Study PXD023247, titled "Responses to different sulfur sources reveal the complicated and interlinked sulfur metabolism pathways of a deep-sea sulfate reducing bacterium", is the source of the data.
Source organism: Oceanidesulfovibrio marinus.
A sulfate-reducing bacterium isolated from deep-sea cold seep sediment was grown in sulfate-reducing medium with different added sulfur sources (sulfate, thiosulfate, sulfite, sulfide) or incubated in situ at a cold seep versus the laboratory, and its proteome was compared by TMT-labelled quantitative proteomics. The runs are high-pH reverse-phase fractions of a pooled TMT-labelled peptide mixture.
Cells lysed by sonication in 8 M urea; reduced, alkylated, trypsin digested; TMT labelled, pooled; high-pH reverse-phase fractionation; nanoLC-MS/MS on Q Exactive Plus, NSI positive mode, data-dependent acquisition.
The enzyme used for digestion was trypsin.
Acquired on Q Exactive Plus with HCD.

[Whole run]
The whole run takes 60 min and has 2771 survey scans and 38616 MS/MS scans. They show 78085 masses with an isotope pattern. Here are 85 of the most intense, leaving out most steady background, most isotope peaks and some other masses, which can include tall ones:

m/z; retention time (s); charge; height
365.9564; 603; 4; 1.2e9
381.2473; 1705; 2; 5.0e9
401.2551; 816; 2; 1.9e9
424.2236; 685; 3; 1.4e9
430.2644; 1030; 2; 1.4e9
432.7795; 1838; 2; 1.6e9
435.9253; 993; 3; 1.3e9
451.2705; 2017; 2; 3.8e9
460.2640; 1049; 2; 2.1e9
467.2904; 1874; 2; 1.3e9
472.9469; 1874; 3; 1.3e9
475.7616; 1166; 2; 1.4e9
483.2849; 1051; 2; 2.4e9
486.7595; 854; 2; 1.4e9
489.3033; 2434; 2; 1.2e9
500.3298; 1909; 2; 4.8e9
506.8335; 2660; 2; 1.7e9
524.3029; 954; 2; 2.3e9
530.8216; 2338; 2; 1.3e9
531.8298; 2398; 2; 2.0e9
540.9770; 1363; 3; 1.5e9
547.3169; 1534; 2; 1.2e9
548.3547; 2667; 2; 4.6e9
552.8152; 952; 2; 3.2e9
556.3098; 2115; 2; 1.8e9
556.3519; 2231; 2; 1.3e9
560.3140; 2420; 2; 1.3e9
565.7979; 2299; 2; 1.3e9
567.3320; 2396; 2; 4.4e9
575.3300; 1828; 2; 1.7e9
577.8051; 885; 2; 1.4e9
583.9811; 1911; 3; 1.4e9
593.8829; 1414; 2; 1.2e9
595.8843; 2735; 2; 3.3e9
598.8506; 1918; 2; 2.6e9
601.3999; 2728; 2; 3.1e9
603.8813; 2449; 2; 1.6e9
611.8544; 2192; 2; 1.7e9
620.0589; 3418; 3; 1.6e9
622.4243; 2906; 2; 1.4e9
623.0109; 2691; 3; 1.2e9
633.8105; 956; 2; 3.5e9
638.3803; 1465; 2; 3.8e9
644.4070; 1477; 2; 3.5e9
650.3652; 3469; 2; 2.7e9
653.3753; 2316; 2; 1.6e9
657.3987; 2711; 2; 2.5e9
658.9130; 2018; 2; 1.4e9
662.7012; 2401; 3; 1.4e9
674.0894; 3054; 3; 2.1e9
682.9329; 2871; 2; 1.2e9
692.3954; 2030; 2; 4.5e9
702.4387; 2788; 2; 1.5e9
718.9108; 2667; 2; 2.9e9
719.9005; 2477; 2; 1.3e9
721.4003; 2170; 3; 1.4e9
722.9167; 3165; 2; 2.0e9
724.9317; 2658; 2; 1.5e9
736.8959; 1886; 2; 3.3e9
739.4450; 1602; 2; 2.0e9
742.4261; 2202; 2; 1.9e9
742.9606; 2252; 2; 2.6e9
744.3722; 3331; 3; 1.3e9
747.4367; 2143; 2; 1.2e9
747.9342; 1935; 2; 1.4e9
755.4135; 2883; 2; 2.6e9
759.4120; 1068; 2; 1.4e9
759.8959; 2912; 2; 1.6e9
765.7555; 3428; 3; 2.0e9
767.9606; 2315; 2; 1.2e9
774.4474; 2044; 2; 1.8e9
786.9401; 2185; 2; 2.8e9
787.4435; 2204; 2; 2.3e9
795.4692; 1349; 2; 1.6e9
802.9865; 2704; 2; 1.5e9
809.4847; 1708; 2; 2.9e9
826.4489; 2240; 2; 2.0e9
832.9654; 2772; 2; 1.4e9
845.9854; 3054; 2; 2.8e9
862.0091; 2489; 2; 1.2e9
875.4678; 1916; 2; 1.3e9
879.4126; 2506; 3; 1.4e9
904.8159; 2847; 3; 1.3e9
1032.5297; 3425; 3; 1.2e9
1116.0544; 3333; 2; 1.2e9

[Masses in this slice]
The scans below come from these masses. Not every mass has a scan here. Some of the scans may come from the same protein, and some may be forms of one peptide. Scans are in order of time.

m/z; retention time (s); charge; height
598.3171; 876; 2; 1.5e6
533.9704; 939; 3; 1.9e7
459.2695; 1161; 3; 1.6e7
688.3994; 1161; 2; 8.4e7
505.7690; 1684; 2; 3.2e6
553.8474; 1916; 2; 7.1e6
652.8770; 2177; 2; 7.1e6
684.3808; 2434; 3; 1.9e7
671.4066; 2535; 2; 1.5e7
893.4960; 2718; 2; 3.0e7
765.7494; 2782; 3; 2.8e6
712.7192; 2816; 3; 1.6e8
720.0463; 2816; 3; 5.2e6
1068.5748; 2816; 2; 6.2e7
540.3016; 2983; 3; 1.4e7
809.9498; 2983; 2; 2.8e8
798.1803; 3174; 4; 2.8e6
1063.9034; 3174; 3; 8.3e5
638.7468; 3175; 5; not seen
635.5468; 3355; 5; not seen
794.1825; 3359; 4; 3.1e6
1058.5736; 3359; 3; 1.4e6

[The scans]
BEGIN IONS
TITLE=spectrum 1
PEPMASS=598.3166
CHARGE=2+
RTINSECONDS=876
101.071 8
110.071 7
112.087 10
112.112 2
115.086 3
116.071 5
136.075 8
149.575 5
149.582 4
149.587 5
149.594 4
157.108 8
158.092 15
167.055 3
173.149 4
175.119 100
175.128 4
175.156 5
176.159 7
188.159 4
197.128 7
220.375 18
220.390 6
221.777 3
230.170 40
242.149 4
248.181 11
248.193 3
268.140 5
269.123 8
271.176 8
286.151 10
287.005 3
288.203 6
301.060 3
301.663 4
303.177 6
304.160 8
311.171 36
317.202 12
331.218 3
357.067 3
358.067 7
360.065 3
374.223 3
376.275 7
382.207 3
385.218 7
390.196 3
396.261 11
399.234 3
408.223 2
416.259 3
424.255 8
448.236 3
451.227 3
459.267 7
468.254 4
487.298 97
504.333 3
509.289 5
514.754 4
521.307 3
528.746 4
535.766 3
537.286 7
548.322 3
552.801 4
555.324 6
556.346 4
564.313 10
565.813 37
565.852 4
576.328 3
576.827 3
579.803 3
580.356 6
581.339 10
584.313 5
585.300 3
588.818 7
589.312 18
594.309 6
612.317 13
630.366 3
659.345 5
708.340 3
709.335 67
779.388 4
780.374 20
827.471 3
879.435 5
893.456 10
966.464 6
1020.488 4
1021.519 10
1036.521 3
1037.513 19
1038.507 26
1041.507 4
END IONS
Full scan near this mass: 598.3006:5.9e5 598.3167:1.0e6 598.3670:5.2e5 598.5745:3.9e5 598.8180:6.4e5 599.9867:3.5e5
Rank 1: (+229.16)-SGYGN(+0.98)ALQR (0.99)
From: Transketolase (E8L03_20690, A0ABX6NNI3)
Ions assigned: 101.071: Imm-Q; 112.087: Imm-R-NH3; 136.075: Imm-Y; 157.108: y1-H2O; 158.092: y1-NH3; 175.119: y1; 230.170: intact tag; 242.149: int(LQ); 286.151: y2-NH3; 301.663: y5++; 303.177: y2; 317.202: b1; 374.223: b2; 399.234: y3-NH3; 416.259: y3; 487.298: y4; 509.289: a3; 537.286: b3; 585.300: y5-NH3; 589.312: p-H2O++; 594.309: b4; 659.345: y6; 709.335: b5; 780.374: b6; 879.435: y8; 893.456: b7; 1021.519: b8

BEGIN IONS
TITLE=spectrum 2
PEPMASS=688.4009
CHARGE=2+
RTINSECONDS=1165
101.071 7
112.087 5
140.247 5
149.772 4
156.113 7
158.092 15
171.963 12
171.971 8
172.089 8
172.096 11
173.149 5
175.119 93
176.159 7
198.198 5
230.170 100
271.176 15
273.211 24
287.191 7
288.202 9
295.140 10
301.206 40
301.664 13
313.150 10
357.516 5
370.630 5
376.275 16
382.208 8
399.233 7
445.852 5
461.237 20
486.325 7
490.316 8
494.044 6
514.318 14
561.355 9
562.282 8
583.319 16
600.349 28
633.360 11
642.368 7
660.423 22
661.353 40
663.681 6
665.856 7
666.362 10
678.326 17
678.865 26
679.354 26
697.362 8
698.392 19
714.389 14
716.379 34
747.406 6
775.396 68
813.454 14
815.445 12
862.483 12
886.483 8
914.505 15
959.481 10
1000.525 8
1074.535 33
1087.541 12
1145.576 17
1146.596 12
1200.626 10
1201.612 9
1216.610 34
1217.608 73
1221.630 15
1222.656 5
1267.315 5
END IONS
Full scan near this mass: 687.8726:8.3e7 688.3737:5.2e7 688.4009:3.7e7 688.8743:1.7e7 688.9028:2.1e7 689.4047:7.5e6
Rank 1: (+229.16)-GAGVSDVANK(+229.16) (0.90)
From: Transketolase (E8L03_20690, A0ABX6NNI3)
Ions assigned: 230.170: intact tag; 287.191: b1; 376.275: y1; 486.325: a4; 490.316: y2; 514.318: b4; 561.355: y3; 660.423: y4; 716.379: b6; 815.445: b7; 862.483: y6; 886.483: b8; 1000.525: b9
Another precursor seems to contribute: (+229.16)-AC(+57.02)TVNPSQIR/2 at m/z 687.87, with 175.119: y1; 288.202: y2; 461.237: b2; 562.282: b3; 600.349: y5; 661.353: b4; 714.389: y6; 775.396: b5; 813.454: y7; 914.505: y8; 959.481: b7; 1074.535: y9; 1087.541: b8; 1200.626: b9

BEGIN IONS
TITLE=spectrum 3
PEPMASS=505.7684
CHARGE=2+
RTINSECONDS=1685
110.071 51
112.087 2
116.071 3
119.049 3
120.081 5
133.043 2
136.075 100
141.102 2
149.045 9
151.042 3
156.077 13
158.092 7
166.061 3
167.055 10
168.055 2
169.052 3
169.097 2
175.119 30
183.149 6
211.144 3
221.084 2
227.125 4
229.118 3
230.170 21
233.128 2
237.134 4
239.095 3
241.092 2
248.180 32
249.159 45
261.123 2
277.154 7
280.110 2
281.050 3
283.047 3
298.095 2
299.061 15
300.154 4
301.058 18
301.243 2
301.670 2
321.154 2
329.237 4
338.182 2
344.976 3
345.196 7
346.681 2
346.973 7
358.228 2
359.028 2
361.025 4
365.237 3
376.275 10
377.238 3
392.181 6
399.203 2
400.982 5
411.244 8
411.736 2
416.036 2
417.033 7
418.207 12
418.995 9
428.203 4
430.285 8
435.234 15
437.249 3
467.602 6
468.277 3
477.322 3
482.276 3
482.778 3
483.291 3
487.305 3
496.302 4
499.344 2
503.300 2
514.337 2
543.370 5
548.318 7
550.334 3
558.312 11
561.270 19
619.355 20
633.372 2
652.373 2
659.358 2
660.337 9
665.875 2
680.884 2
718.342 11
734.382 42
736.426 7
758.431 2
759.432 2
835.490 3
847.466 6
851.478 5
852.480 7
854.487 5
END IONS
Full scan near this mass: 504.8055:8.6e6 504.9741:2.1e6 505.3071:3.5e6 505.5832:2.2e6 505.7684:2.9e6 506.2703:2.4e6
Rank 1: YLDALPYR (0.99)
From: Transketolase (E8L03_20690, A0ABX6NNI3)
Ions assigned: 112.087: Imm-R-NH3; 136.075: Imm-Y; 158.092: y1-NH3; 175.119: y1; 249.159: a2; 277.154: b2; 300.154: int(LDA); 301.670: y5-NH3++; 321.154: y2-NH3; 338.182: y2; 392.181: b3; 418.207: y3-NH3; 435.234: y3; 548.318: y4; 619.355: y5; 734.382: y6; 847.466: y7

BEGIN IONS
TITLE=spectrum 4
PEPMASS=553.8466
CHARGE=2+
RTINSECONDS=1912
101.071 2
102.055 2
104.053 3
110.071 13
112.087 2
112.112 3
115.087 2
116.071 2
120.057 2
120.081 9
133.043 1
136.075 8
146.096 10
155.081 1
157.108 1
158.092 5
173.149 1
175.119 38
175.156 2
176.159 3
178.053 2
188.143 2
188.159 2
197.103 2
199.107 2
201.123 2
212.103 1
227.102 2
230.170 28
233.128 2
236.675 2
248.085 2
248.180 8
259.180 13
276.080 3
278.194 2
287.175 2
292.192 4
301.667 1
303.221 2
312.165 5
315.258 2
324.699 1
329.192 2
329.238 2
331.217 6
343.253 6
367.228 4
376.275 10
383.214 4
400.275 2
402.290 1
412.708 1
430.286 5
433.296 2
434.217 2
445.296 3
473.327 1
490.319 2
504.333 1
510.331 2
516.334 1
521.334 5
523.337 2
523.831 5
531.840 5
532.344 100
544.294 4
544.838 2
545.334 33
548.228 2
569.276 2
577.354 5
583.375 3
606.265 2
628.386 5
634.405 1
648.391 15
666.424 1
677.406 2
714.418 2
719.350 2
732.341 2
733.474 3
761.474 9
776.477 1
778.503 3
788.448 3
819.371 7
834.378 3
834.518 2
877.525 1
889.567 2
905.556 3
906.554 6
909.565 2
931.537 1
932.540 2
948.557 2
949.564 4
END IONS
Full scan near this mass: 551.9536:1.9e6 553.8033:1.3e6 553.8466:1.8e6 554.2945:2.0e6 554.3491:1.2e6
Rank 1: none found

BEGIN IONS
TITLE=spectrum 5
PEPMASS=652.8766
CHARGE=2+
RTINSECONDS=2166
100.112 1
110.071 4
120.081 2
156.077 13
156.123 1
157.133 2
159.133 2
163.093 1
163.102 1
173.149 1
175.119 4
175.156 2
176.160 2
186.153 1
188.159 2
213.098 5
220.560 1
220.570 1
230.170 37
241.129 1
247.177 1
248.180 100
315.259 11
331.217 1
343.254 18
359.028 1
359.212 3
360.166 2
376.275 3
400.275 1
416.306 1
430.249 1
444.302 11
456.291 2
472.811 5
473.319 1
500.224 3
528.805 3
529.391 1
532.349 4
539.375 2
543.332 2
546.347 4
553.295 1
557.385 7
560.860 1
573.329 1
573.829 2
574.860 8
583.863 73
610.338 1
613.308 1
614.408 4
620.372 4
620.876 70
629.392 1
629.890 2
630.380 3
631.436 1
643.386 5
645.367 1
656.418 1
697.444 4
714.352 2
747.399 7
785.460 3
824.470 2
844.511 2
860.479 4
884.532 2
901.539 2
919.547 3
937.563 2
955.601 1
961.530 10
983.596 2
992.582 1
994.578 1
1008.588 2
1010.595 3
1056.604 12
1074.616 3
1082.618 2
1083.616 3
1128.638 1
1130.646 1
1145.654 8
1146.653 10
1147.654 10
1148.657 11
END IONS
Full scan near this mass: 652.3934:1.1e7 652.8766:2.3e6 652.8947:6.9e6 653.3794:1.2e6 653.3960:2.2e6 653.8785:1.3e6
Rank 1: (+229.16)-EAIIEVVM(+15.99)R (0.90)
From: Transketolase (E8L03_20690, A0ABX6NNI3)
Ions assigned: 175.119: y1; 230.170: intact tag; 331.217: a1; 359.212: b1; 430.249: b2; 456.291: y4-CH4SO; 543.332: b3; 620.876: p-CH4SO++; 656.418: b4; 785.460: b5; 884.532: b6; 955.601: a7; 983.596: b7

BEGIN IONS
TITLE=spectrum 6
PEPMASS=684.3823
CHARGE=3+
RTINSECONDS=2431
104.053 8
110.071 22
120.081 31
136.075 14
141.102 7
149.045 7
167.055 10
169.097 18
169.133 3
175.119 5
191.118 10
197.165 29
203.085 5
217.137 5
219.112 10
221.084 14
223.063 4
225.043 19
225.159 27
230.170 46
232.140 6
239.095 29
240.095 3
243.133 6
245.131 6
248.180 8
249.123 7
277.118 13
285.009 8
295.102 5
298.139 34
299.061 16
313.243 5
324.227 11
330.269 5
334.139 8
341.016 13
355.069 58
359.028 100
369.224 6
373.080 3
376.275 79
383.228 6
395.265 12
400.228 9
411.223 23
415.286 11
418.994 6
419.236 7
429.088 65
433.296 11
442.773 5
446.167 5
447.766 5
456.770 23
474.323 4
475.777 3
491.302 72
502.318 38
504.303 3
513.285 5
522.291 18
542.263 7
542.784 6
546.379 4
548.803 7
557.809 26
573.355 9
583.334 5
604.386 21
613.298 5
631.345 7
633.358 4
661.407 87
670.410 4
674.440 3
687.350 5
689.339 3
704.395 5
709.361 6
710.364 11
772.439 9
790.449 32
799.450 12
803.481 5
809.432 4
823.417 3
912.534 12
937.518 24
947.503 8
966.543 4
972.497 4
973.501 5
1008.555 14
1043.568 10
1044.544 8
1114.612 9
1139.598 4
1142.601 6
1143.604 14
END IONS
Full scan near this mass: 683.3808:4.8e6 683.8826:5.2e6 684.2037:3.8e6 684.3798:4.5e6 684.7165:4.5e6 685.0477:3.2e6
Rank 1: SGK(+229.16)PAELMAFEGIDK(+229.16) (0.99)
From: Transketolase (E8L03_20690, A0ABX6NNI3)
Ions assigned: 104.053: Imm-M; 120.081: Imm-F; 230.170: intact tag; 298.139: int(PAE); 334.139: int(FEG); 376.275: y1; 400.228: b6++; 411.223: int(PAEL); 447.766: b7-H2O++; 456.770: b7++; 474.323: a3; 491.302: y2; 502.318: b3; 513.285: b8-H2O++; 522.291: b8++; 542.263: int(PAELM); 548.803: b9-H2O++; 557.809: b9++; 604.386: y3; 613.298: int(PAELMA); 631.345: b10++; 661.407: y4; 670.410: b5; 687.350: b11-NH3++; 772.439: y5-H2O; 790.449: y5; 799.450: b6; 912.534: b7; 937.518: y6; 1008.555: y7; 1043.568: b8; 1114.612: b9; 1139.598: y8

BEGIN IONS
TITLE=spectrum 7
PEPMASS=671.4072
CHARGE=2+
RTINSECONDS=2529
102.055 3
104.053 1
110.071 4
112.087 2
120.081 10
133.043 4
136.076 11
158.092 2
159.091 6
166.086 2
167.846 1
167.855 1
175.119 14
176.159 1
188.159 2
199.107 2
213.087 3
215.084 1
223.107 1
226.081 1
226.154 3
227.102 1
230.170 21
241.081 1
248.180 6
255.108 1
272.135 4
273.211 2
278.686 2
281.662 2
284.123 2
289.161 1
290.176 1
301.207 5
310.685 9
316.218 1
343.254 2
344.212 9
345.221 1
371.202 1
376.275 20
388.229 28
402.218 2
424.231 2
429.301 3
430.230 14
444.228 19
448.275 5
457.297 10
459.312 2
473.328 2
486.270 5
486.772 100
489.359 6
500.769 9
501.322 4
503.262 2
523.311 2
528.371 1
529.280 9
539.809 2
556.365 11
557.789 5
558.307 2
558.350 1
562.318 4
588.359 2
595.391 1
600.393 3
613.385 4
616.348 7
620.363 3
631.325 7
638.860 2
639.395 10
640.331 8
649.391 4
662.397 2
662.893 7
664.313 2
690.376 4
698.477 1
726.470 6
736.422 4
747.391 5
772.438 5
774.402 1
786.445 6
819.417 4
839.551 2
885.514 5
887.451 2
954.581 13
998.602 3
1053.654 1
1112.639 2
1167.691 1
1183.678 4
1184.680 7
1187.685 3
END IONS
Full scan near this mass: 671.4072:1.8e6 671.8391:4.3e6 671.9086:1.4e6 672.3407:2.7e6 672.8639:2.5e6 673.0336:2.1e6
Rank 1: (+229.16)-NLVGIIDVNR (0.99)
From: Transketolase (E8L03_20690, A0ABX6NNI3)
Ions assigned: 112.087: Imm-R-NH3; 158.092: y1-NH3; 175.119: y1; 230.170: intact tag; 272.135: y2-NH3; 289.161: y2; 316.218: a1; 344.212: b1; 371.202: y3-NH3; 388.229: y3; 429.301: a2; 457.297: b2; 528.371: a3; 556.365: b3; 613.385: b4; 662.397: p-H2O++; 662.893: p-NH3++; 698.477: a5; 726.470: b5; 786.445: y7; 839.551: b6; 885.514: y8; 954.581: b7; 998.602: y9; 1053.654: b8; 1167.691: b9

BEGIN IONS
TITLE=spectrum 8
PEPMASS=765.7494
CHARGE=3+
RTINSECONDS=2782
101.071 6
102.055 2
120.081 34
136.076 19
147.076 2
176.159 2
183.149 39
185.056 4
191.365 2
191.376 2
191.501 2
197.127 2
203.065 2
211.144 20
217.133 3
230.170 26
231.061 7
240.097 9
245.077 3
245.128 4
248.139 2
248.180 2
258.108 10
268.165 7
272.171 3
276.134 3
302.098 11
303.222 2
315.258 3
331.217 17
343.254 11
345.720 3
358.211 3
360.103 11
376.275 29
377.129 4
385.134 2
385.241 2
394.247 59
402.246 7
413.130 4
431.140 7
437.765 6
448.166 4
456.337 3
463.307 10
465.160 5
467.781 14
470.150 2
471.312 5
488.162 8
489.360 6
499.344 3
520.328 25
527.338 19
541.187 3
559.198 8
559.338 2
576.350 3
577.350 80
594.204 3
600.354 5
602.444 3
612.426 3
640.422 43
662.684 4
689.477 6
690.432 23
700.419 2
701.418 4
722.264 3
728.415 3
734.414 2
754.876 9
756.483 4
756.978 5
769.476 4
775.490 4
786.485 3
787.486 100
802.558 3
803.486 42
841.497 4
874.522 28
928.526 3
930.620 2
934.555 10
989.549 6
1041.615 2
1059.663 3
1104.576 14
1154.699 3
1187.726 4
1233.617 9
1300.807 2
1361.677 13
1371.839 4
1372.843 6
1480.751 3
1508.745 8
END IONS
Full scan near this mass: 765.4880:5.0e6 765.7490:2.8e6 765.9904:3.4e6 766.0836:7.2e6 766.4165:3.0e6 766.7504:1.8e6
Rank 1: (+229.16)-TPVLYAN(+0.98)DEQFPLGGSK(+229.16) (0.99)
From: Transketolase (E8L03_20690, A0ABX6NNI3)
Ions assigned: 101.071: Imm-Q; 102.055: Imm-E; 120.081: Imm-F; 136.076: Imm-Y; 183.149: int(PL-CO); 197.127: int(PV); 203.065: int(N(+0.98)D-CO); 211.144: int(PL); 217.133: int(FP-CO); 230.170: intact tag; 231.061: int(N(+0.98)D); 240.097: int(EQ-H2O); 245.077: int(DE); 245.128: int(FP); 248.139: int(QF-CO); 258.108: int(EQ); 268.165: int(PLG); 276.134: int(QF); 302.098: int(AN(+0.98)D); 303.222: a1; 331.217: b1; 345.720: y5++; 358.211: int(FPL); 360.103: int(N(+0.98)DE); 376.275: y1; 385.241: y6-H2O++; 394.247: y6++; 431.140: int(AN(+0.98)DE); 463.307: y2; 465.160: int(YAN(+0.98)D); 467.781: y7++; 488.162: int(N(+0.98)DEQ); 499.344: a3; 520.328: y3; 527.338: b3; 559.338: y4-H2O; 577.350: y4; 612.426: a4; 640.422: b4; 690.432: y5; 769.476: y6-H2O; 775.490: a5; 787.486: y6; 803.486: b5; 874.522: b6; 934.555: y7; 989.549: b7; 1104.576: b8; 1233.617: b9; 1361.677: b10; 1480.751: a11; 1508.745: b11

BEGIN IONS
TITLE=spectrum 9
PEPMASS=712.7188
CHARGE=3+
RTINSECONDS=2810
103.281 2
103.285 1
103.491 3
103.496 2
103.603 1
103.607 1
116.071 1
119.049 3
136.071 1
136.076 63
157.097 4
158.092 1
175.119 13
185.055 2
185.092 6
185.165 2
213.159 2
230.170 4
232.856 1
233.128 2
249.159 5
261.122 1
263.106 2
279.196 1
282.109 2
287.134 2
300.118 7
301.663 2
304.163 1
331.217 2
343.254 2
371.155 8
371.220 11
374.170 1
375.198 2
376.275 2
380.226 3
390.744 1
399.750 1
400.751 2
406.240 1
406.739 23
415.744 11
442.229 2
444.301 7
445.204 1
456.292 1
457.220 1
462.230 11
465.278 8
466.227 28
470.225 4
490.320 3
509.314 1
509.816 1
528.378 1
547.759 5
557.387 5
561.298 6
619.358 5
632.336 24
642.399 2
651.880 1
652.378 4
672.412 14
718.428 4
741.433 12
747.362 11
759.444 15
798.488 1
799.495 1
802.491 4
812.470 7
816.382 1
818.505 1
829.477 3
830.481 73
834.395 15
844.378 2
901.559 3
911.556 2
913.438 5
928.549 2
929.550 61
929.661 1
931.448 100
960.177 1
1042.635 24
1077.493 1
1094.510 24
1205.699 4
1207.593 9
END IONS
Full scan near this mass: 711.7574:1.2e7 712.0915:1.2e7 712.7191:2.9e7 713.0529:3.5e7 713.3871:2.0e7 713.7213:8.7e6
Rank 1: (+229.16)-TILDSAVLYPSDAVSAER (0.99)
From: Transketolase (E8L03_20690, A0ABX6NNI3)
Ions assigned: 136.076: Imm-Y; 157.097: int(PS-CO); 158.092: y1-NH3; 175.119: y1; 185.092: int(PS); 185.165: int(VL-CO); 213.159: int(VL); 230.170: intact tag; 233.128: int(YP-CO); 261.122: int(YP); 282.109: int(PSD-H2O); 287.134: y2-NH3; 300.118: int(PSD); 304.163: y2; 331.217: b1; 371.155: int(PSDA); 375.198: y3; 444.301: b2; 445.204: y4-NH3; 457.220: y9-H2O++; 462.230: y4; 466.227: y9++; 470.225: int(PSDAV); 547.759: y10++; 557.387: b3; 561.298: y5; 632.336: y6; 672.412: b4; 741.433: b5-H2O; 747.362: y7; 759.444: b5; 802.491: a6; 812.470: b6-H2O; 816.382: y8-H2O; 830.481: b6; 834.395: y8; 901.559: a7; 913.438: y9-H2O; 929.550: b7; 931.448: y9; 1042.635: b8; 1077.493: y10-NH3; 1094.510: y10; 1205.699: b9; 1207.593: y11

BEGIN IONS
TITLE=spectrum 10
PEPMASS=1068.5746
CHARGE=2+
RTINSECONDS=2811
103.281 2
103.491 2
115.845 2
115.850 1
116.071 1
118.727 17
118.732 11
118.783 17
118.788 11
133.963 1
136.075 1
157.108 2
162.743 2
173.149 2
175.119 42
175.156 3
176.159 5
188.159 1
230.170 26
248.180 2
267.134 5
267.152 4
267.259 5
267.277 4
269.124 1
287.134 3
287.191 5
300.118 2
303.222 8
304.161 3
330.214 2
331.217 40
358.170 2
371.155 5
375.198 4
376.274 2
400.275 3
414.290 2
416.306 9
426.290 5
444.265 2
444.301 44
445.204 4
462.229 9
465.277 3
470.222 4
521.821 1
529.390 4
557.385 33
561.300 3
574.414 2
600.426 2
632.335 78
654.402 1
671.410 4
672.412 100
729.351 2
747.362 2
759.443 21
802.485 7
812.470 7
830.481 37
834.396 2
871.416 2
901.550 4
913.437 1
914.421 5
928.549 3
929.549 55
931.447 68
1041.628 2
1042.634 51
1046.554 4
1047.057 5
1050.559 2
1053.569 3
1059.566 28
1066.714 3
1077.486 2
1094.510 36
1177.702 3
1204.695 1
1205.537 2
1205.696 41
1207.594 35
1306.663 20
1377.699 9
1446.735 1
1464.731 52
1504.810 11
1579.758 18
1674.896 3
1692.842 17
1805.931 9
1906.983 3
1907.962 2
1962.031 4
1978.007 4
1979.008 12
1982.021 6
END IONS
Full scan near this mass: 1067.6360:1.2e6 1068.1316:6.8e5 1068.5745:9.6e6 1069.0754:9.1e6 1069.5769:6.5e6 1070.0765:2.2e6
The same neutral mass as scan 9, at another charge and at about the same time. Shared peaks include scan 9's y4, y5, y6, y7, y8, y9, y10 and y11.
Rank 1: (+229.16)-TILDSAVLYPSDAVSAER (0.99)
From: Transketolase (E8L03_20690, A0ABX6NNI3)
Ions assigned: 136.075: Imm-Y; 157.108: y1-H2O; 175.119: y1; 230.170: intact tag; 287.134: y2-NH3; 300.118: int(PSD); 303.222: a1; 304.161: y2; 331.217: b1; 358.170: y3-NH3; 371.155: int(PSDA); 375.198: y3; 416.306: a2; 426.290: b2-H2O; 444.301: b2; 445.204: y4-NH3; 462.229: y4; 470.222: int(PSDAV); 529.390: a3; 557.385: b3; 561.300: y5; 632.335: y6; 654.402: b4-H2O; 672.412: b4; 729.351: y7-H2O; 747.362: y7; 759.443: b5; 802.485: a6; 812.470: b6-H2O; 830.481: b6; 834.396: y8; 901.550: a7; 913.437: y9-H2O; 914.421: y9-NH3; 929.549: b7; 931.447: y9; 1042.634: b8; 1059.566: p-H2O++; 1077.486: y10-NH3; 1094.510: y10; 1177.702: a9; 1205.696: b9; 1207.594: y11; 1306.663: y12; 1377.699: y13; 1464.731: y14; 1504.810: b12; 1579.758: y15; 1692.842: y16; 1805.931: y17; 1962.031: b17

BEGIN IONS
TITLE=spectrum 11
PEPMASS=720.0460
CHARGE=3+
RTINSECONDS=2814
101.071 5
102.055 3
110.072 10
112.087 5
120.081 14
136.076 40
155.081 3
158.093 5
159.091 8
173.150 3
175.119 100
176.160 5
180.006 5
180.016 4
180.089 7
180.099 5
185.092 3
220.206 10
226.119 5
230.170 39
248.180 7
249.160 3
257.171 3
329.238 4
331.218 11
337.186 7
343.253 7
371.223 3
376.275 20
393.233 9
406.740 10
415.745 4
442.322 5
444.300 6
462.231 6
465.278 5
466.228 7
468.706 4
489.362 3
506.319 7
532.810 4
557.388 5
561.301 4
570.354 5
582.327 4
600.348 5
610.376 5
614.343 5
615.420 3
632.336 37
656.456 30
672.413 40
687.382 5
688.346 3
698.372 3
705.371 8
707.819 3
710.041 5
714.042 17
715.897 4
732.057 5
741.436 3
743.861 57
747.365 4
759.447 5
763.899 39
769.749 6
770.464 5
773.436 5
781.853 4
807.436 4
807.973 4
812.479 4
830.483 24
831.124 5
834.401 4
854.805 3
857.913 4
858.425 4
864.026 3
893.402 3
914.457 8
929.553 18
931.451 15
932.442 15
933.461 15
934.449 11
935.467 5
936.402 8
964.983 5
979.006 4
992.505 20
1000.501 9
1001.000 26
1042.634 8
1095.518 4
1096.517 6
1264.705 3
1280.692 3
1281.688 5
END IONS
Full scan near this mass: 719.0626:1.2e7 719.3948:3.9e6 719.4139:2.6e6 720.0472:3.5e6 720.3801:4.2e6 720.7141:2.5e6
Rank 1: no reliable match

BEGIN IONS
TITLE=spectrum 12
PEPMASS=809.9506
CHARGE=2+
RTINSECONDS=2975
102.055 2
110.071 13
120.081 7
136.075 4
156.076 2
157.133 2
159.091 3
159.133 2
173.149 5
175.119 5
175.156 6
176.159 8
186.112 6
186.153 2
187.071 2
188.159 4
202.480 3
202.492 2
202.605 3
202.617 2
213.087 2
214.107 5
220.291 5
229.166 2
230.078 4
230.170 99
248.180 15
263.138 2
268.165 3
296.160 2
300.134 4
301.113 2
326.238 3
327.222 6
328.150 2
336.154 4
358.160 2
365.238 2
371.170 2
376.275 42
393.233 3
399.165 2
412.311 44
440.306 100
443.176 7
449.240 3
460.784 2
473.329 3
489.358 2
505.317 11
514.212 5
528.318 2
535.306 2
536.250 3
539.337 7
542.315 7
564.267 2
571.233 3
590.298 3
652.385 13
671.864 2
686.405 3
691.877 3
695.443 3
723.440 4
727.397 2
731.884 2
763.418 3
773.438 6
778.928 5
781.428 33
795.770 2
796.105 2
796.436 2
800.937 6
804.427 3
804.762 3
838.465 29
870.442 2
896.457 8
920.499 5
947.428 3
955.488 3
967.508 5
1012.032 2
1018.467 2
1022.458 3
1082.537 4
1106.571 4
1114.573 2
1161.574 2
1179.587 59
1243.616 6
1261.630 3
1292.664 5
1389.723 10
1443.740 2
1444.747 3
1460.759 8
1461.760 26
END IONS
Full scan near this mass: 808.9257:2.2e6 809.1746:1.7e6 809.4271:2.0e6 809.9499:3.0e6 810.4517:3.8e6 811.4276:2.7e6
Rank 1: (+229.16)-PLPWDEFEK(+229.16) (0.99)
From: Transketolase (E8L03_20690, A0ABX6NNI3)
Ions assigned: 102.055: Imm-E; 120.081: Imm-F; 159.091: Imm-W; 230.170: intact tag; 327.222: b1; 376.275: y1; 399.165: int(PWD); 412.311: a2; 440.306: b2; 505.317: y2; 590.298: y7++; 652.385: y3; 695.443: a4; 723.440: b4; 763.418: y4-H2O; 781.428: y4; 800.937: p-H2O++; 838.465: b5; 896.457: y5; 967.508: b6; 1082.537: y6; 1114.573: b7; 1161.574: y7-H2O; 1179.587: y7; 1243.616: b8; 1292.664: y8

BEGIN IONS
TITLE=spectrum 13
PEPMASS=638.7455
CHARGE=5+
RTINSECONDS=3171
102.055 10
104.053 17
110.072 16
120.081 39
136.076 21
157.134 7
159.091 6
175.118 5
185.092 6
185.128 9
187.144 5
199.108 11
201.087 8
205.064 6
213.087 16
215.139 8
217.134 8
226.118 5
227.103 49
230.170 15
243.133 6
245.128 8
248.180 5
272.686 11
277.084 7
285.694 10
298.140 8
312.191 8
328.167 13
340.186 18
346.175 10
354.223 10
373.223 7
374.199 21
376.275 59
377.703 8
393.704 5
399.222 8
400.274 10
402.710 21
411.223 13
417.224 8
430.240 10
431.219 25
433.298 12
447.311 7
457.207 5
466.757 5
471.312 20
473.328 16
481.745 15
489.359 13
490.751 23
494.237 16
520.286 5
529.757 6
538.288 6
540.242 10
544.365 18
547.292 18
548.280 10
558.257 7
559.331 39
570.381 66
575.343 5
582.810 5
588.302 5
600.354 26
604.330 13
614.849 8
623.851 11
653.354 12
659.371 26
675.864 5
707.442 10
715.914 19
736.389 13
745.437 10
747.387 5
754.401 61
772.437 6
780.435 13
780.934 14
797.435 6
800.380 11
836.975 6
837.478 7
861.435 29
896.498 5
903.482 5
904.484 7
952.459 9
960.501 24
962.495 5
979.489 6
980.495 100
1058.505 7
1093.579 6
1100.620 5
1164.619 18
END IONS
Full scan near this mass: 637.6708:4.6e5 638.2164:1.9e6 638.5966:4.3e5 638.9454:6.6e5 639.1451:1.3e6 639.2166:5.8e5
Rank 1: (+229.16)-AVAEM(+15.99)GGVPDPFTLELAEPEALHPPK(+229.16) (0.99)
From: Transketolase (E8L03_20690, A0ABX6NNI3)
Ions assigned: 102.055: Imm-E; 104.053: Imm-M; 110.072: Imm-H; 120.081: Imm-F; 230.170: intact tag; 285.694: y3++; 298.140: int(AEP); 328.167: int(PFT-H2O); 346.175: int(PFT); 354.223: y4++; 373.223: y8+++; 376.275: y1; 400.274: b2; 411.223: int(LAEP); 457.207: int(PDPF); 471.312: b3; 473.328: y2; 548.280: int(PEALH); 558.257: int(PDPFT); 559.331: y8++; 570.381: y3; 588.302: int(PFTLE); 600.354: b4; 614.849: y9-H2O++; 623.851: y9++; 659.371: y10++; 707.442: y4; 715.914: y11++; 747.387: b5; 780.435: y12++; 780.934: y12++ isotope; 797.435: b7-CH4SO; 836.975: y13++; 837.478: y13++ isotope; 861.435: b7; 896.498: b8-CH4SO; 960.501: b8; 1100.620: y8-NH3

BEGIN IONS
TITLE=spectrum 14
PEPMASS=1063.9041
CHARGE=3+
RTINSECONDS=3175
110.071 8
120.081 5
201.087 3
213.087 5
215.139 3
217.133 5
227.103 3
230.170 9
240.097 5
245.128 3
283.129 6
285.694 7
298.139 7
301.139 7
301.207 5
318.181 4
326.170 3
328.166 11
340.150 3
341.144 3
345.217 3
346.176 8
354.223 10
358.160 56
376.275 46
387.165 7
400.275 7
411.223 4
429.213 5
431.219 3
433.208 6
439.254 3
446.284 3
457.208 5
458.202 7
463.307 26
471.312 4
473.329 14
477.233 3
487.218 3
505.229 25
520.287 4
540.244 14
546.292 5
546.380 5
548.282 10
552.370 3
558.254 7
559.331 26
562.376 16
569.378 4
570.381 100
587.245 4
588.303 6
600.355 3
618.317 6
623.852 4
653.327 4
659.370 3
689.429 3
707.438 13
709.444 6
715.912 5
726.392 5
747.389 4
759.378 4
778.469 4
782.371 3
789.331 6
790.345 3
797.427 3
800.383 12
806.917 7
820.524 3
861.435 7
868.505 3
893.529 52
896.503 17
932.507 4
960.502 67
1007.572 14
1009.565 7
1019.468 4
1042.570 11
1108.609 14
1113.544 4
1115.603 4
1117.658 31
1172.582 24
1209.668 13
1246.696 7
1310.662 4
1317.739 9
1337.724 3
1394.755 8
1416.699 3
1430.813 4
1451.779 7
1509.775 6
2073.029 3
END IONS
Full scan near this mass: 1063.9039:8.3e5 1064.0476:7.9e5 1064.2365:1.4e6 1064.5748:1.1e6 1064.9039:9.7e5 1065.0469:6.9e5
Same neutral mass as scan 13, at another charge and at about the same time. The peaks in common include that scan's y3, y3++, y4, y4++, y8++, y9++, y10++ and y11++.
Rank 1: (+229.16)-AVAEM(+15.99)GGVPDPFTLELAEPEALHPPK(+229.16) (0.99)
From: Transketolase (E8L03_20690, A0ABX6NNI3)
Ions assigned: 110.071: Imm-H; 120.081: Imm-F; 201.087: int(AE); 213.087: int(PD); 215.139: int(TL); 217.133: int(PF-CO); 227.103: int(EP); 230.170: intact tag; 245.128: int(PF); 285.694: y3++; 298.139: int(AEP); 301.207: b1; 328.166: int(PFT-H2O); 346.176: int(PFT); 354.223: y4++; 376.275: y1; 400.275: b2; 411.223: int(LAEP); 446.284: y6++; 457.208: int(PDPF); 471.312: b3; 473.329: y2; 548.282: int(PEALH); 552.370: y3-H2O; 558.254: int(PDPFT); 559.331: y8++; 570.381: y3; 588.303: int(PFTLE); 600.355: b4; 623.852: y9++; 659.370: y10++; 689.429: y4-H2O; 707.438: y4; 715.912: y11++; 747.389: b5; 820.524: y5; 861.435: b7; 896.503: b8-CH4SO; 932.507: a8; 960.502: b8; 1009.565: y16++; 1042.570: p-CH4SO+++; 1115.603: y18++; 1117.658: y8; 1172.582: b10; 1246.696: y9; 1310.662: b23++; 1317.739: y10; 1416.699: b12; 1430.813: y11; 2073.029: b18

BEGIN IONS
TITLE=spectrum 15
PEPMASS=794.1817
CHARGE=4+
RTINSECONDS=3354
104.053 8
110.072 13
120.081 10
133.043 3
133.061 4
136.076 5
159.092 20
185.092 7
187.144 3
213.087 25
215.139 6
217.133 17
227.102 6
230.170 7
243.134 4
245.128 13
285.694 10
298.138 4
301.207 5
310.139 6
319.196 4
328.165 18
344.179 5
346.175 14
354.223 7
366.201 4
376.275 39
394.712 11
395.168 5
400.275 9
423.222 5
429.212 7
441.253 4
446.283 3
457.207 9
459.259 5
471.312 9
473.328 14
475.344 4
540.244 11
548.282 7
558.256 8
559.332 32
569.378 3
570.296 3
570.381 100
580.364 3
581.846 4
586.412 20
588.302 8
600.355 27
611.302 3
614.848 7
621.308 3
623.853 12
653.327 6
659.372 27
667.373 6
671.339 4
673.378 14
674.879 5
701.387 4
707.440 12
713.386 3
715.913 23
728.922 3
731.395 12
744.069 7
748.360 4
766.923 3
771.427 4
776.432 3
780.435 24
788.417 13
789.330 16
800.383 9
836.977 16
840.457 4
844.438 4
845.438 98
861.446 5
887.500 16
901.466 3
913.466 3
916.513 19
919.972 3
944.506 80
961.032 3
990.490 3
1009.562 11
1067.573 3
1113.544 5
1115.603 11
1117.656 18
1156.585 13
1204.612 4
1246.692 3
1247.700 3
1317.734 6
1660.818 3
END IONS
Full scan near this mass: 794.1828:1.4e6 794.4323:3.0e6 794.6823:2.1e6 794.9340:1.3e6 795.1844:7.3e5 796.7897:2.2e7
Relative to scan 14, the neutral mass is about 15.99 Da lighter. The peaks in common include scan 14's y8++, y9, y9++, y10, y10++, y11++, y16++ and y18++. Shifted by that mass: that scan's b5 to 731.395, b7 to 845.438, b8 to 944.506, b10 to 1156.585.
Rank 1: (+229.16)-AVAEMGGVPDPFTLELAEPEALHPPK(+229.16) (0.99)
From: Transketolase (E8L03_20690, A0ABX6NNI3)
Ions assigned: 104.053: Imm-M; 110.072: Imm-H; 120.081: Imm-F; 185.092: int(PD-CO); 187.144: int(TL-CO); 213.087: int(PD); 215.139: int(TL); 217.133: int(PF-CO); 227.102: int(EP); 230.170: intact tag; 243.134: int(LE); 245.128: int(PF); 285.694: y3++; 298.138: int(AEP); 301.207: b1; 310.139: int(PDP); 328.165: int(PFT-H2O); 344.179: int(TLE); 346.175: int(PFT); 354.223: y4++; 376.275: y1; 400.275: b2; 446.283: y6++; 457.207: int(PDPF); 459.259: int(PFTL); 471.312: b3; 473.328: y2; 548.282: int(PEALH); 558.256: int(PDPFT); 559.332: y8++; 570.381: y3; 588.302: int(PFTLE); 600.355: b4; 614.848: y9-H2O++; 623.853: y9++; 659.372: y10++; 671.339: int(PDPFTL); 673.378: y16+++; 701.387: int(PFTLEL); 707.440: y4; 713.386: b5-H2O; 715.913: y11++; 731.395: b5; 744.069: y18+++; 771.427: y12-H2O++; 780.435: y12++; 788.417: b6; 836.977: y13++; 845.438: b7; 887.500: y14++; 916.513: a8; 944.506: b8; 961.032: y15++; 1009.562: y16++; 1115.603: y18++; 1117.656: y8; 1156.585: b10; 1246.692: y9; 1247.700: y9 isotope; 1317.734: y10

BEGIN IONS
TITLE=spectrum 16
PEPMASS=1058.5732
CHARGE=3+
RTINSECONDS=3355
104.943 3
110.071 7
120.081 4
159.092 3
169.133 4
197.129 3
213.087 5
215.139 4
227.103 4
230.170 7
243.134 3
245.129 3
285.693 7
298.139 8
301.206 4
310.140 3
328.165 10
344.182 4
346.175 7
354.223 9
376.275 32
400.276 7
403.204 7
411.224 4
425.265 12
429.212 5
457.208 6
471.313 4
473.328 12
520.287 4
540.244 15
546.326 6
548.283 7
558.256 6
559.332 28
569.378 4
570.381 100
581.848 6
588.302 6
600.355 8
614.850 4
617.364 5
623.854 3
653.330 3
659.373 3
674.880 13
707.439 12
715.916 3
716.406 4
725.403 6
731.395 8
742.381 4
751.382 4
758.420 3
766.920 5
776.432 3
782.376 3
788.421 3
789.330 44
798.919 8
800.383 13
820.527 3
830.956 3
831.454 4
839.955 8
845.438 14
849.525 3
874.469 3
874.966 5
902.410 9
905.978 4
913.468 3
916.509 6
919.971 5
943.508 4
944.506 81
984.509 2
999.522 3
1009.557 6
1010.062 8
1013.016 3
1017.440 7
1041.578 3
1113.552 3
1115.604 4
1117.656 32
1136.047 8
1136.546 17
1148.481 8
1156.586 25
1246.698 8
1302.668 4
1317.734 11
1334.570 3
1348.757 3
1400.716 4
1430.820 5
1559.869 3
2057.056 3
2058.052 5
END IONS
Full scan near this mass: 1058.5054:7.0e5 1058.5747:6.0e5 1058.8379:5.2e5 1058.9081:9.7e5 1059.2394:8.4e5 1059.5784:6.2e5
Same neutral mass as scan 15, in a different charge state and at about the same time. Shared peaks include that scan's y8++, y9, y9++, y10, y10++, y11++, y16++ and y18++.
Rank 1: (+229.16)-AVAEMGGVPDPFTLELAEPEALHPPK(+229.16) (0.99)
From: Transketolase (E8L03_20690, A0ABX6NNI3)
Ions assigned: 110.071: Imm-H; 120.081: Imm-F; 169.133: int(VP-CO); 197.129: int(VP); 213.087: int(PD); 215.139: int(TL); 227.103: int(EP); 230.170: intact tag; 243.134: int(LE); 245.129: int(PF); 285.693: y3++; 298.139: int(AEP); 301.206: b1; 310.140: int(PDP); 328.165: int(PFT-H2O); 344.182: int(TLE); 346.175: int(PFT); 354.223: y4++; 376.275: y1; 400.276: b2; 411.224: int(LAEP); 457.208: int(PDPF); 471.313: b3; 473.328: y2; 548.283: int(PEALH); 558.256: int(PDPFT); 559.332: y8++; 570.381: y3; 588.302: int(PFTLE); 600.355: b4; 614.850: y9-H2O++; 623.854: y9++; 659.373: y10++; 707.439: y4; 715.916: y11++; 731.395: b5; 788.421: b6; 820.527: y5; 845.438: b7; 916.509: a8; 944.506: b8; 1009.557: y16++; 1010.062: y16++ isotope; 1115.604: y18++; 1117.656: y8; 1156.586: b10; 1246.698: y9; 1302.668: b23++; 1317.734: y10; 1400.716: b12; 1430.820: y11; 1559.869: y12; 2057.056: b18; 2058.052: b18 isotope
Another precursor seems to contribute: (+229.16)-K(+229.16)FDIEAADTTQC(+57.02)WMDIPC(+57.02)EGGNR/3 at m/z 1058.17, with 403.204: y4; 789.330: y7; 849.525: b3; 902.410: y8; 1017.440: y9; 1148.481: y10; 1334.570: y11; 1348.757: b8

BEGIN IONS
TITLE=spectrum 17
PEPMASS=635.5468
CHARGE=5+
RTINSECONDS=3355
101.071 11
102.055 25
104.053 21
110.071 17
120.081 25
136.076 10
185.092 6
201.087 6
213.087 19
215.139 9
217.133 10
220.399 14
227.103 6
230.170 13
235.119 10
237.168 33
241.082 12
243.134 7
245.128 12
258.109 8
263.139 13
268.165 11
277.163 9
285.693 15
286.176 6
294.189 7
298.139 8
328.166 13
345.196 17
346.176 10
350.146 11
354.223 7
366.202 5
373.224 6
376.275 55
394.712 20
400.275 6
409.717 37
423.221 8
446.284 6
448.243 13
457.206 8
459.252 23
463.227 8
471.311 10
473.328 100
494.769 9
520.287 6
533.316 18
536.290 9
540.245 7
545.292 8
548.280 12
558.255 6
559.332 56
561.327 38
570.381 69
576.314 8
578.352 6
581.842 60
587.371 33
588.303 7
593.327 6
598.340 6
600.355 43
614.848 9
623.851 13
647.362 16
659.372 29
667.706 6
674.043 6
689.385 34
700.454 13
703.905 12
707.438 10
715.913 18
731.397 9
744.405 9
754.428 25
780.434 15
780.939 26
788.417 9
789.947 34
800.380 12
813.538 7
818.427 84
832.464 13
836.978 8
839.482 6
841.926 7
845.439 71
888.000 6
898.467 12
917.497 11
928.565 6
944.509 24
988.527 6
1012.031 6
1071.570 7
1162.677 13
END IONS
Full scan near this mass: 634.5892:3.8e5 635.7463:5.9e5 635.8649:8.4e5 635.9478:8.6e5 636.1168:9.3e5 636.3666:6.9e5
The same neutral mass as scan 15, at another charge and at about the same time. The peaks in common include scan 15's y4++, y6++, y8++, y9++, y10++, y11++, y12++ and y13++.
Rank 1: (+229.16)-AVAEMGGVPDPFTLELAEPEALHPPK(+229.16) (0.99)
From: Transketolase (E8L03_20690, A0ABX6NNI3)
Ions assigned: 102.055: Imm-E; 104.053: Imm-M; 110.071: Imm-H; 120.081: Imm-F; 185.092: int(PD-CO); 201.087: int(AE); 213.087: int(PD); 215.139: int(TL); 217.133: int(PF-CO); 227.103: int(EP); 230.170: intact tag; 235.119: int(HP); 237.168: y2++; 243.134: int(LE); 245.128: int(PF); 285.693: y3++; 298.139: int(AEP); 328.166: int(PFT-H2O); 346.176: int(PFT); 354.223: y4++; 373.224: y8+++; 376.275: y1; 400.275: b2; 446.284: y6++; 457.206: int(PDPF); 471.311: b3; 473.328: y2; 548.280: int(PEALH); 558.255: int(PDPFT); 559.332: y8++; 570.381: y3; 588.303: int(PFTLE); 600.355: b4; 614.848: y9-H2O++; 623.851: y9++; 659.372: y10++; 707.438: y4; 715.913: y11++; 731.397: b5; 780.434: y12++; 780.939: y12++ isotope; 788.417: b6; 836.978: y13++; 845.439: b7; 944.509: b8

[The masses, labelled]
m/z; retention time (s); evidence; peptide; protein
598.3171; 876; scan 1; (+229.16)-SGYGN(+0.98)ALQR; Transketolase (A0ABX6NNI3)
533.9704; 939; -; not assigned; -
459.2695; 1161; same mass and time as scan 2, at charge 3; (+229.16)-GAGVSDVANK(+229.16); Transketolase (A0ABX6NNI3)
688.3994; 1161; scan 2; (+229.16)-GAGVSDVANK(+229.16); Transketolase (A0ABX6NNI3)
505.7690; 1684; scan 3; YLDALPYR; Transketolase (A0ABX6NNI3)
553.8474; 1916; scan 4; not assigned; -
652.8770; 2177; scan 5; (+229.16)-EAIIEVVM(+15.99)R; Transketolase (A0ABX6NNI3)
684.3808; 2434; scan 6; SGK(+229.16)PAELMAFEGIDK(+229.16); Transketolase (A0ABX6NNI3)
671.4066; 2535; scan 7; (+229.16)-NLVGIIDVNR; Transketolase (A0ABX6NNI3)
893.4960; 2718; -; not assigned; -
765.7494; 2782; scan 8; (+229.16)-TPVLYAN(+0.98)DEQFPLGGSK(+229.16); Transketolase (A0ABX6NNI3)
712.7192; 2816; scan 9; (+229.16)-TILDSAVLYPSDAVSAER; Transketolase (A0ABX6NNI3)
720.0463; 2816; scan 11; not assigned; -
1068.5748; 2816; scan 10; (+229.16)-TILDSAVLYPSDAVSAER; Transketolase (A0ABX6NNI3)
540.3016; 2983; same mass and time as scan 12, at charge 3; (+229.16)-PLPWDEFEK(+229.16); Transketolase (A0ABX6NNI3)
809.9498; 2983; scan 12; (+229.16)-PLPWDEFEK(+229.16); Transketolase (A0ABX6NNI3)
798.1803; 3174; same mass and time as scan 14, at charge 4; (+229.16)-AVAEM(+15.99)GGVPDPFTLELAEPEALHPPK(+229.16); Transketolase (A0ABX6NNI3)
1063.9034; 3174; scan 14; (+229.16)-AVAEM(+15.99)GGVPDPFTLELAEPEALHPPK(+229.16); Transketolase (A0ABX6NNI3)
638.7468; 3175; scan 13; (+229.16)-AVAEM(+15.99)GGVPDPFTLELAEPEALHPPK(+229.16); Transketolase (A0ABX6NNI3)
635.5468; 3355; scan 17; (+229.16)-AVAEMGGVPDPFTLELAEPEALHPPK(+229.16); Transketolase (A0ABX6NNI3)
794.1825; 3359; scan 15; (+229.16)-AVAEMGGVPDPFTLELAEPEALHPPK(+229.16); Transketolase (A0ABX6NNI3)
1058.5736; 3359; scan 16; (+229.16)-AVAEMGGVPDPFTLELAEPEALHPPK(+229.16); Transketolase (A0ABX6NNI3)

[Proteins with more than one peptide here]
- Scans 1, 2, 3, 5, 6, 7, 8, 9, 10, 12, 13, 14, 15, 16 and 17: 10 peptides of Transketolase (E8L03_20690, A0ABX6NNI3). These scans cover residues 140-147, 176-185, 248-257, 264-298, 319-327, 438-455, 476-492 and 592-615 of its 618 residues.